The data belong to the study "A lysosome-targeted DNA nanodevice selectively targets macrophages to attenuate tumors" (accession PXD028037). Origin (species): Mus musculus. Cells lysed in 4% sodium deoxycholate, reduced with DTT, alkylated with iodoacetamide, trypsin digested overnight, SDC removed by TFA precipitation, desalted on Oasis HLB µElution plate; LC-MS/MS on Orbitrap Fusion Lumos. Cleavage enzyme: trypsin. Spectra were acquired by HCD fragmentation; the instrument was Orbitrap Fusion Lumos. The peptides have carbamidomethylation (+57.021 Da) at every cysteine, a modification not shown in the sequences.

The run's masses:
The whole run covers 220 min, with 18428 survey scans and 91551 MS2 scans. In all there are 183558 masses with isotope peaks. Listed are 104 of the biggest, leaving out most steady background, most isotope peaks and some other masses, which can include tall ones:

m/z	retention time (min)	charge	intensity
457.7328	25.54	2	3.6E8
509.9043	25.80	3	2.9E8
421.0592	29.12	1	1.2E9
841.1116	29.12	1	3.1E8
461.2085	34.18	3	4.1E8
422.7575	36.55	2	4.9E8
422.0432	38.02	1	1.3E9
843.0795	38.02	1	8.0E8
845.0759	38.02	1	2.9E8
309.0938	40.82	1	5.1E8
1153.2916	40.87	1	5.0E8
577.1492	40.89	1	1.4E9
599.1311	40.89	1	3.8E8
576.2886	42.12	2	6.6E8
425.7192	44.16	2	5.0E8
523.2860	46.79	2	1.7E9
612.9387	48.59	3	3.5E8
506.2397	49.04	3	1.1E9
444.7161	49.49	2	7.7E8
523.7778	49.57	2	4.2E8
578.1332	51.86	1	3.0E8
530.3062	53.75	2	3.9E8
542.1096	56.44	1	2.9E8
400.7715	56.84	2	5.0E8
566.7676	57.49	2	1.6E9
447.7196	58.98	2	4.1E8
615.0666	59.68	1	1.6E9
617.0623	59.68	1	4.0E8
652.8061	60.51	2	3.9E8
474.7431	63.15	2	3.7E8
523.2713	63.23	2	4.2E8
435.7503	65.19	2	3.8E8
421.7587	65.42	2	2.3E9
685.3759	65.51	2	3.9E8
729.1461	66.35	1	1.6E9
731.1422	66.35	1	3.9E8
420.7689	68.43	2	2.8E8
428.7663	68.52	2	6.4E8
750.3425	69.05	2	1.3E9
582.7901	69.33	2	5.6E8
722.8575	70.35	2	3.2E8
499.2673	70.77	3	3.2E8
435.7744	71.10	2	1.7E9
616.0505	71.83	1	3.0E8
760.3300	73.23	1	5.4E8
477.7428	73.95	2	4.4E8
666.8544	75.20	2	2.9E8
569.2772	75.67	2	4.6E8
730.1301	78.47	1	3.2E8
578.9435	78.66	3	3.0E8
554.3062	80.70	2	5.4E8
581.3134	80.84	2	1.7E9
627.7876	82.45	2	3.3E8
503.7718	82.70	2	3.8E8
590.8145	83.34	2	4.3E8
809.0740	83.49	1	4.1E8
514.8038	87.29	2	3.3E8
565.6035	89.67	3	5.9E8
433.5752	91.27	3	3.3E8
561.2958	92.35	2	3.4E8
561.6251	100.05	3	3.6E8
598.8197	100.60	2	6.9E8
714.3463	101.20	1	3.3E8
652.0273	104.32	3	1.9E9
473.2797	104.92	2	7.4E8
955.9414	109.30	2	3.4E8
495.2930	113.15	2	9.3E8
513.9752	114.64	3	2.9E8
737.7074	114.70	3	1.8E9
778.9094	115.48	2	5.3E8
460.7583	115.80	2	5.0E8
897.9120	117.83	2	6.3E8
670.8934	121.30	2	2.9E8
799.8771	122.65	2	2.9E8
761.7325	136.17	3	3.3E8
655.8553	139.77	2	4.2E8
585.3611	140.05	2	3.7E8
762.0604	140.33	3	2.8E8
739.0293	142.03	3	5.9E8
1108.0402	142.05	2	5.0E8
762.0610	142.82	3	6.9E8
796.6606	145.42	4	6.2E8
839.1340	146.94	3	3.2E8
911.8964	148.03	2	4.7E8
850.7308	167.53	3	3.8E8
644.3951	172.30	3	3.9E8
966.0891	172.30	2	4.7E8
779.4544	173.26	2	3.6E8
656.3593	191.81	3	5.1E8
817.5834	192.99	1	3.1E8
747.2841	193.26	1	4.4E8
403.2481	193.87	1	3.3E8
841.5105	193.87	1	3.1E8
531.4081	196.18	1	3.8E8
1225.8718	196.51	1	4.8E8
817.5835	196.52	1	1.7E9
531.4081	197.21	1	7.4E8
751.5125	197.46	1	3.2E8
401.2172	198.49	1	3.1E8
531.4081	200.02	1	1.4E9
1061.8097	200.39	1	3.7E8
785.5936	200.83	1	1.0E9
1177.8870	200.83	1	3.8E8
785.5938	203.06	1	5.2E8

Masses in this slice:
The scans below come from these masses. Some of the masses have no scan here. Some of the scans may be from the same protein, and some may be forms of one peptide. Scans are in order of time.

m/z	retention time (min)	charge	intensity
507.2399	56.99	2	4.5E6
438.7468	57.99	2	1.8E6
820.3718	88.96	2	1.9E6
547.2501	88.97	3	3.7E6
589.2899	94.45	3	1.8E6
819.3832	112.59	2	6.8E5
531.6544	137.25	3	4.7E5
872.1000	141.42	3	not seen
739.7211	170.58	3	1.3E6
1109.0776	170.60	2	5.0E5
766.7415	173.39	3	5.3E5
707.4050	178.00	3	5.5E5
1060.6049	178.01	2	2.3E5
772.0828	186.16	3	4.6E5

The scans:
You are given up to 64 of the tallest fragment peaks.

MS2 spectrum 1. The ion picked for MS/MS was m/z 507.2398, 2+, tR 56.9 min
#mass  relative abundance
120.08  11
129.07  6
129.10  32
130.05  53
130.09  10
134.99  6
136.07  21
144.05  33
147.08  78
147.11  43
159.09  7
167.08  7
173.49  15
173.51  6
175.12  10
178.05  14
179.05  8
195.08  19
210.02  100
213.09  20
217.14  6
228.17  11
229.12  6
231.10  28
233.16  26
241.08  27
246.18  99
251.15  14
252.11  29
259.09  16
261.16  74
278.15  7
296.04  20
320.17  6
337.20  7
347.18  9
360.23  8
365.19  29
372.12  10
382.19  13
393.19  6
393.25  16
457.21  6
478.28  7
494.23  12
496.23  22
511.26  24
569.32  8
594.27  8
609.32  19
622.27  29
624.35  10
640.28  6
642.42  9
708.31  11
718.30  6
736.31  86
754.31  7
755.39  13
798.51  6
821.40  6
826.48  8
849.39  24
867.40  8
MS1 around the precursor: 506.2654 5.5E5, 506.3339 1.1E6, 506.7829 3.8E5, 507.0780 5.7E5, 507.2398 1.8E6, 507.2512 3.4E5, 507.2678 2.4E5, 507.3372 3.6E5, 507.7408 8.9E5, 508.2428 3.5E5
Candidates, best first:
#1 EEMIHNLQ - 99%
Interpreted peaks: 129.07 y1-H2O | 130.05 y1-NH3 | 147.08 y1 | 231.10 a2 | 241.08 b2-H2O | 259.09 b2 | 365.19 internal IHN | 372.12 b3-H2O | 382.19 internal MIH | 478.28 internal IHNL | 494.23 y4-NH3 | 496.23 internal MIHN | 511.26 y4 | 622.27 b5-H2O | 624.35 y5 | 640.28 b5 | 736.31 b6-H2O | 754.31 b6 | 755.39 y6 | 849.39 b7-H2O | 867.40 b7

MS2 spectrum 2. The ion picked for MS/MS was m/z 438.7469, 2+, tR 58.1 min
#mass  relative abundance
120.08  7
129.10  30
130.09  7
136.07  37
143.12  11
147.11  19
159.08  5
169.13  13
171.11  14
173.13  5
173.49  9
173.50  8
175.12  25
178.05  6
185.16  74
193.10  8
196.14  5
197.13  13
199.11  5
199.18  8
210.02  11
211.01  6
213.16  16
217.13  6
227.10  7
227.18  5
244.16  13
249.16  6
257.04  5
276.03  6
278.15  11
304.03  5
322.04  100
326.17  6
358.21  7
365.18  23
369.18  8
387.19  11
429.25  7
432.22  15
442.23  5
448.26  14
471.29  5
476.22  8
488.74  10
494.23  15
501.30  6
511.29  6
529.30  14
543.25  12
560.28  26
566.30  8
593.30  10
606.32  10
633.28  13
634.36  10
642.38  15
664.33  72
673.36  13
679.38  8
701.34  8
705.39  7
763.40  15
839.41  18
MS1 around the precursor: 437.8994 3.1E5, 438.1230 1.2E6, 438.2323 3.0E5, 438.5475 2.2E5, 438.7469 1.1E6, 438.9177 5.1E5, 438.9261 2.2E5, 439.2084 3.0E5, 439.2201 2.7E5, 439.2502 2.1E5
Candidates, best first:
#1 LVAVESMK - 99%
Interpreted peaks: 129.10 y1-H2O | 130.09 y1-NH3 | 147.11 y1 | 185.16 a2 | 213.16 b2 | 278.15 y2 | 365.18 y3 | 476.22 y4-H2O | 494.23 y4 | 593.30 y5 | 664.33 y6 | 763.40 y7

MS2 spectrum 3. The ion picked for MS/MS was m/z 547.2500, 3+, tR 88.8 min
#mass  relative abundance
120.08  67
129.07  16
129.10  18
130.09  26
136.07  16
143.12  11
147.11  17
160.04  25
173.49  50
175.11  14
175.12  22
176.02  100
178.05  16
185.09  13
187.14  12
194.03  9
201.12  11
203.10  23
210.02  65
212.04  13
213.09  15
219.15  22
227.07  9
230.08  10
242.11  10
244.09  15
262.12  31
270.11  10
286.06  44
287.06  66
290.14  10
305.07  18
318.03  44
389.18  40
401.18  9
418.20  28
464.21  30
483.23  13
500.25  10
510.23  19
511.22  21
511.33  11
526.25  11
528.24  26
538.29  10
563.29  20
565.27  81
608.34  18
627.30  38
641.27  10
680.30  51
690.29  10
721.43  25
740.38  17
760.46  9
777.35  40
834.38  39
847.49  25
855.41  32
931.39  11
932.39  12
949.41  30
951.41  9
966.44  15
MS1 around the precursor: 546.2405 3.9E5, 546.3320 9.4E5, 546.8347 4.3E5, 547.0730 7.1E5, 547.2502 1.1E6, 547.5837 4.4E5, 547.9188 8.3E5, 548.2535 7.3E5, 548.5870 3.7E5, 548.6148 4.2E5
Candidates, best first:
#1 TTFNVQDGPDFQDR - 99%
Interpreted peaks: 120.08 Imm-F | 175.11 a2 | 175.12 y1 | 185.09 b2-H2O | 203.10 b2 | 270.11 internal DGP | 290.14 y2 | 389.18 y6++ | 401.18 y3-NH3 | 418.20 y3 | 464.21 b4 | 563.29 b5 | 565.27 y4 | 680.30 y5 | 777.35 y6 | 834.38 y7 | 931.39 y8-H2O | 932.39 y8-NH3 | 949.41 y8

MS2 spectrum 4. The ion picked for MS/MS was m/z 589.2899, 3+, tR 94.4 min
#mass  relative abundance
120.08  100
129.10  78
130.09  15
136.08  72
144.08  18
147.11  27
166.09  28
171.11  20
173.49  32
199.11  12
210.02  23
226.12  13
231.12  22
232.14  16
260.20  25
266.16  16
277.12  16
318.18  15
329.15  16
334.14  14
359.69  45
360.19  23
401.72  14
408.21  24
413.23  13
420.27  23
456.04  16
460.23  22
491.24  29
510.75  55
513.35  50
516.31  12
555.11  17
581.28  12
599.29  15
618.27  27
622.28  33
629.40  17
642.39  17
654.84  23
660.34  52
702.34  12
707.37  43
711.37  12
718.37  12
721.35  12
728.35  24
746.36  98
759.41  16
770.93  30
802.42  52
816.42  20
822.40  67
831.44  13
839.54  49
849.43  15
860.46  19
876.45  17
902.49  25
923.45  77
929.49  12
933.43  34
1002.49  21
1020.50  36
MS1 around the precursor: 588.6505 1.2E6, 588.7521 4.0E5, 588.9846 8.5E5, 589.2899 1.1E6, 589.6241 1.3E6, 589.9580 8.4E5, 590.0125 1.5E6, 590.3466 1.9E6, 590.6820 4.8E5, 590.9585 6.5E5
Candidates, best first:
#1 KHFEGFPTDGNFELK - 99%
Interpreted peaks: 120.08 Imm-F | 129.10 y1-H2O | 130.09 y1-NH3 | 147.11 y1 | 260.20 y2 | 266.16 b2 | 334.14 internal FEG | 413.23 b3 | 510.75 y9++ | 581.28 b5-H2O | 599.29 b5 | 707.37 y6 | 718.37 a6 | 728.35 b6-H2O | 746.36 b6 | 822.40 y7 | 923.45 y8 | 1002.49 y9-H2O | 1020.50 y9
Probable co-eluting peptide: LGFTVTVGNNR, charge 2, m/z 589.32; its peaks: 171.11 b2 | 318.18 b3 | 460.23 y4 | 660.34 y6 | 759.41 y7 | 860.46 y8

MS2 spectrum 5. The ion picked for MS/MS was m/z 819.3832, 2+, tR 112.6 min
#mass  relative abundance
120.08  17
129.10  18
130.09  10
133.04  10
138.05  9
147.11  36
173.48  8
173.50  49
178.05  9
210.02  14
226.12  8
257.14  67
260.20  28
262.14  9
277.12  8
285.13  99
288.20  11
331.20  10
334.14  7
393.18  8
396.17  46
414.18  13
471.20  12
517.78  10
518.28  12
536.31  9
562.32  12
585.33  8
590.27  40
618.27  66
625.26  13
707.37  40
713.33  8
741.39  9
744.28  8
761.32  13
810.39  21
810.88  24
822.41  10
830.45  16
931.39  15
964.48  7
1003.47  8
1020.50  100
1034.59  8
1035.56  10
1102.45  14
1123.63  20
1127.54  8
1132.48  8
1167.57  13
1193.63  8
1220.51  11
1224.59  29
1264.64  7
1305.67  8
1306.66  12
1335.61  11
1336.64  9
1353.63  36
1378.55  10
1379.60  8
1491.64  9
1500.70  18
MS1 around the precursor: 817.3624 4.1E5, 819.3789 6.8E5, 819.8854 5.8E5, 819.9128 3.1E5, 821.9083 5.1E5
Compared with scan 4, this peptide measures about 128.10 Da lighter. Recurring here: that scan's y1, y2, y6, y7 and y9. Moved by the same mass: that scan's b3 to 285.13 (b2 here), b5 to 471.20 (b4 here), b6 to 618.27 (b5 here).
Candidates, best first:
#1 HFEGFPTDGNFELK - 99%
Interpreted peaks: 120.08 Imm-F | 129.10 y1-H2O | 130.09 y1-NH3 | 147.11 y1 | 257.14 a2 | 260.20 y2 | 277.12 internal FE | 285.13 b2 | 334.14 internal FEG | 396.17 b3-H2O | 414.18 b3 | 471.20 b4 | 536.31 y4 | 590.27 a5 | 618.27 b5 | 625.26 b11++ | 707.37 y6 | 822.41 y7 | 931.39 b8 | 1003.47 y9-NH3 | 1020.50 y9 | 1102.45 b10 | 1167.57 y10 | 1224.59 y11 | 1353.63 y12 | 1500.70 y13

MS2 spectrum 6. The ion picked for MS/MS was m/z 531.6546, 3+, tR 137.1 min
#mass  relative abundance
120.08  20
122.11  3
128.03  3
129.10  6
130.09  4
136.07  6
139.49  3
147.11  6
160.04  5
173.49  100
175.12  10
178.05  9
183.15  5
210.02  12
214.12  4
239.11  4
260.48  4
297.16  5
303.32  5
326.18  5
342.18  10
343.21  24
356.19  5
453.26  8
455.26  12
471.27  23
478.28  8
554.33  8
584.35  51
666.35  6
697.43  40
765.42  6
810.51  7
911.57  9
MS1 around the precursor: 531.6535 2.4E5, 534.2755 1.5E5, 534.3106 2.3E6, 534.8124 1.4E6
Candidates, best first:
#1 VNQLVQTLILQPAR - 99%
Interpreted peaks: 175.12 y1 | 214.12 b2 | 297.16 internal QPA | 326.18 y3-NH3 | 342.18 b3 | 343.21 y3 | 356.19 internal NQL | 471.27 y4 | 554.33 b5 | 584.35 y5 | 697.43 y6 | 765.42 b7-H2O | 911.57 y8

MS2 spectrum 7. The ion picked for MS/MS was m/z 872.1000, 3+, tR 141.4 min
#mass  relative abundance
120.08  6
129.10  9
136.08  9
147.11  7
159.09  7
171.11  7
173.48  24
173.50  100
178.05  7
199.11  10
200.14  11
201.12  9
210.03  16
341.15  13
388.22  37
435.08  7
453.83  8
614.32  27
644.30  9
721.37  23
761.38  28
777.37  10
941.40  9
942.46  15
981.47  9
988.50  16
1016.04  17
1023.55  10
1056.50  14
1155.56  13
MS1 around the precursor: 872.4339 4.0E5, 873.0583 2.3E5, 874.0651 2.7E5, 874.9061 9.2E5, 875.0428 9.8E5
Candidates, best first:
#1 AVGSMPTAGSAGSVPENLNLFPEPGSK - 90%
Interpreted peaks: 120.08 Imm-F | 129.10 y1-H2O | 147.11 y1 | 171.11 b2 | 199.11 internal PT | 200.14 a3 | 341.15 internal PEN | 388.22 y4 | 614.32 y6 | 644.30 b7 | 721.37 y13++ | 761.38 y7 | 988.50 y9 | 1056.50 b13-H2O | 1155.56 b14-H2O

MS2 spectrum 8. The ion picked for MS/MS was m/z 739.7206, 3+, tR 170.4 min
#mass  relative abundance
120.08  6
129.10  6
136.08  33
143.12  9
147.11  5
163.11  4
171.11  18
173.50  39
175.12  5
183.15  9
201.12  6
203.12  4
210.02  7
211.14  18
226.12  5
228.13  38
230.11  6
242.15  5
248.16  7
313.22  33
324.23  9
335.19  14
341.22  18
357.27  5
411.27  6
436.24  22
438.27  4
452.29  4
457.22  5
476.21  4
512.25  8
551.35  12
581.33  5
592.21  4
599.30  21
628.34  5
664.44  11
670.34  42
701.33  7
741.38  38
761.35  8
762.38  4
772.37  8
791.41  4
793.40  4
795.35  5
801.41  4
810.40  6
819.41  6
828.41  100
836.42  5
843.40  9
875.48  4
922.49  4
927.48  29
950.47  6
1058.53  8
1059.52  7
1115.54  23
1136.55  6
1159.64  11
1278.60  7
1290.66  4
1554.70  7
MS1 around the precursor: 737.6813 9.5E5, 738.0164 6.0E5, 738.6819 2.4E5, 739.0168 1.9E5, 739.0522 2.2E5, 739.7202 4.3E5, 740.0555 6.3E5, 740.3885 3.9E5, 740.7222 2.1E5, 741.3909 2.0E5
Candidates, best first:
#1 VAGLPLISSTYGMVSAAYTSTK - 99%
Interpreted peaks: 129.10 y1-H2O | 136.08 Imm-Y | 143.12 a2 | 147.11 y1 | 171.11 b2 | 183.15 internal LP-CO | 201.12 internal IS | 211.14 internal LP | 228.13 b3 | 230.11 internal SAA | 242.15 internal AGL | 248.16 y2 | 313.22 a4 | 324.23 internal LPL | 335.19 y3 | 341.22 b4 | 436.24 y4 | 438.27 b5 | 551.35 b6 | 599.30 y5 | 664.44 b7 | 670.34 y6 | 741.38 y7 | 810.40 y8-H2O | 828.41 y8 | 927.48 y9 | 1058.53 y10 | 1115.54 y11 | 1159.64 b12 | 1278.60 y12 | 1290.66 b13

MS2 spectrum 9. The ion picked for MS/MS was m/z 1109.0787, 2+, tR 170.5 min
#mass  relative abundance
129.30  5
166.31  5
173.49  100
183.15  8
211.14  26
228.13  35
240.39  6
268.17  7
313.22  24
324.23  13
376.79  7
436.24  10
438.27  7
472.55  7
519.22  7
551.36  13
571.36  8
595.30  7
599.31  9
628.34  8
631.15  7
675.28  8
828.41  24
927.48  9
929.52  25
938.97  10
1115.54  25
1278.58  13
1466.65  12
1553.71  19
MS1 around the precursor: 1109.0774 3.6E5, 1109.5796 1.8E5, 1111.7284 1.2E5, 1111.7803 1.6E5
The same neutral mass as scan 8, at another charge and at about the same time. Recurring here: scan 8's b5, b6, y4, y5, y8, y9, y11 and y12.
Candidates, best first:
#1 VAGLPLISSTYGMVSAAYTSTK - 99%
Interpreted peaks: 228.13 b3 | 268.17 internal GLP | 324.23 internal LPL | 436.24 y4 | 438.27 b5 | 551.36 b6 | 599.31 y5 | 828.41 y8 | 927.48 y9 | 938.97 y18++ | 1115.54 y11 | 1278.58 y12 | 1553.71 y15

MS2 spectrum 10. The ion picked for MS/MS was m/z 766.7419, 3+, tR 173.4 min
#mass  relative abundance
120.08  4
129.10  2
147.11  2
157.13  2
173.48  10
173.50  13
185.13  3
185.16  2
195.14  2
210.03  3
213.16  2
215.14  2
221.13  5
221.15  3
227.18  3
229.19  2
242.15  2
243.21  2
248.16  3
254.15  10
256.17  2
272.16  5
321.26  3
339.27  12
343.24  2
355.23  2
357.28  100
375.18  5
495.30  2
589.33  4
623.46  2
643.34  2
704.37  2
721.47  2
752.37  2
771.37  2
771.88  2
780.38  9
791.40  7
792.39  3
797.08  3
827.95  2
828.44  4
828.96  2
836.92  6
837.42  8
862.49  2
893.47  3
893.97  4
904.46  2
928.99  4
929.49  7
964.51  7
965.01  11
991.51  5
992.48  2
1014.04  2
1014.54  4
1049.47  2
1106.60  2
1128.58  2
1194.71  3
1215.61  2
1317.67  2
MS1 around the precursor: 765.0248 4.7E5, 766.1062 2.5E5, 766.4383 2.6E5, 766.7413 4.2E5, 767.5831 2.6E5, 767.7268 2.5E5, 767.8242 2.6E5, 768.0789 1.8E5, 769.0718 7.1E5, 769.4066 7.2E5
Candidates, best first:
#1 GTIVAALLGWTSHSISDGNGLTK - 99%
Interpreted peaks: 129.10 y1-H2O | 147.11 y1 | 242.15 internal VAA | 248.16 y2 | 254.15 b3-H2O | 256.17 internal AAL | 272.16 b3 | 343.24 y3-H2O | 495.30 b6-H2O | 589.33 y6 | 704.37 y7 | 721.47 b8-H2O | 771.37 y15-H2O++ | 771.88 y15-NH3++ | 780.38 y15++ | 791.40 y8 | 836.92 y16++ | 837.42 y16++ M+1 | 893.47 y17++ | 893.97 y17++ M+1 | 904.46 y9 | 928.99 y18++ | 929.49 y18++ M+1 | 964.51 y19++ | 965.01 y19++ M+1 | 991.51 y10 | 1014.04 y20++ | 1014.54 y20++ M+1 | 1128.58 y11 | 1215.61 y12

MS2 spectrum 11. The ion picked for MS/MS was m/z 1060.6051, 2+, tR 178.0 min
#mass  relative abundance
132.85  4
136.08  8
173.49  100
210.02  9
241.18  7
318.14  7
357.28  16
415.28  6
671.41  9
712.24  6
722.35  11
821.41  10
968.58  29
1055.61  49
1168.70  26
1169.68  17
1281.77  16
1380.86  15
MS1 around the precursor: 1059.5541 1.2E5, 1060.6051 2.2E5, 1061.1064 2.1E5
Candidates, best first:
#1 ATYFGSIVLLSPTVINSPLK - 90%
Interpreted peaks: 136.08 Imm-Y | 318.14 b3-H2O | 671.41 y6 | 722.35 b7-H2O | 821.41 b8-H2O | 968.58 y9 | 1055.61 y10 | 1168.70 y11 | 1281.77 y12 | 1380.86 y13

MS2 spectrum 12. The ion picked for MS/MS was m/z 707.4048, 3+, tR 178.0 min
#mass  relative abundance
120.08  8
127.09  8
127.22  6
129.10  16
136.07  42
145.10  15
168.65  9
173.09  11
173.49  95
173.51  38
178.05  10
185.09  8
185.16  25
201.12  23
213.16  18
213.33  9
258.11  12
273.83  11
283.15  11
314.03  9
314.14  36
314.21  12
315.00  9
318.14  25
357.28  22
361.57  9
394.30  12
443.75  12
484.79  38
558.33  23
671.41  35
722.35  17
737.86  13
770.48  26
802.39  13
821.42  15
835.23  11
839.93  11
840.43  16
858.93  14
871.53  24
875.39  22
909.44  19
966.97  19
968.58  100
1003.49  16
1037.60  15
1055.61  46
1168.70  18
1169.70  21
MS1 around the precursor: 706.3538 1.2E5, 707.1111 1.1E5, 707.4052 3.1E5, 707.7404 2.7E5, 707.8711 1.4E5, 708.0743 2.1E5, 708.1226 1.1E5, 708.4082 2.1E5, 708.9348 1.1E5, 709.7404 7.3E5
The same neutral mass as scan 11, in a different charge state and at about the same time. The peaks in common include that scan's y6, y9, y10 and y11.
Candidates, best first:
#1 ATYFGSIVLLSPTVINSPLK - 90%
Interpreted peaks: 120.08 Imm-F | 129.10 y1-H2O | 136.07 Imm-Y | 145.10 a2 | 173.09 b2 | 185.16 internal IV-CO | 201.12 internal SI | 213.16 internal IV | 314.21 internal LLS | 318.14 b3-H2O | 484.79 y9++ | 558.33 y5 | 671.41 y6 | 722.35 b7-H2O | 770.48 y7 | 821.42 b8-H2O | 871.53 y8 | 968.58 y9 | 1037.60 y10-H2O | 1055.61 y10 | 1168.70 y11 | 1169.70 y11 M+1

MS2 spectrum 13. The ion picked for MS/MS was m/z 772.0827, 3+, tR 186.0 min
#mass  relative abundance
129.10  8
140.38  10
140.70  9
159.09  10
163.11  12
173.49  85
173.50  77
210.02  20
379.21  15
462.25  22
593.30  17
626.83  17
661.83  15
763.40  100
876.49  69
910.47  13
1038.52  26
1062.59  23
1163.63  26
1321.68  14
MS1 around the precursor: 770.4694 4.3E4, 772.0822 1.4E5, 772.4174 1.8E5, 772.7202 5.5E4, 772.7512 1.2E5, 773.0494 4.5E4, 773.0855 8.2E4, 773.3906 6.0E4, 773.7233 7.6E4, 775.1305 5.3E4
Candidates, best first:
#1 [Gln->pyro-Glu]-QKAQETLQQLTSVLGLMESVK - 90%
Interpreted peaks: 129.10 y1-H2O | 462.25 y4 | 593.30 y5 | 626.83 b11++ | 661.83 b12-NH3++ | 763.40 y7 | 876.49 y8 | 910.47 b8 | 1038.52 b9 | 1062.59 y10 | 1163.63 y11 | 1321.68 b12-H2O

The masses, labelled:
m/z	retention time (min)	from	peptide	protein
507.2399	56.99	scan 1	EEMIHNLQ	Psmd12
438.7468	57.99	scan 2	LVAVESMK	Tbc1d15
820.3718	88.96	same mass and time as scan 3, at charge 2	TTFNVQDGPDFQDR	Txn2
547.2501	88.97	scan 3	TTFNVQDGPDFQDR	Txn2
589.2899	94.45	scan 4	KHFEGFPTDGNFELK	Ptgr1
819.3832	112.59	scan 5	HFEGFPTDGNFELK	Ptgr1
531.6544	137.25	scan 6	VNQLVQTLILQPAR	Arhgap4
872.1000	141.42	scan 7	AVGSMPTAGSAGSVPENLNLFPEPGSK	Smap2
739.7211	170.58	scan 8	VAGLPLISSTYGMVSAAYTSTK	Plin3
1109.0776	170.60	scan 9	VAGLPLISSTYGMVSAAYTSTK	Plin3
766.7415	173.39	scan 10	GTIVAALLGWTSHSISDGNGLTK	Ptgr1
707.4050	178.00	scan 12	ATYFGSIVLLSPTVINSPLK	Pltp
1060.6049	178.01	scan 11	ATYFGSIVLLSPTVINSPLK	Pltp
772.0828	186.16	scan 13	[Gln->pyro-Glu]-QKAQETLQQLTSVLGLMESVK	Plin3

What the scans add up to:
- Scans 4, 5 and 10: 3 peptides of Prostaglandin reductase 1 (Ptgr1, Q91YR9). These scans cover residues 11-25 and 82-104 of its 329 residues.
- Scans 8, 9 and 13: 2 peptides of Perilipin-3 (Plin3, Q9DBG5). These scans cover residues 29-50 and 267-287 of its 437 residues.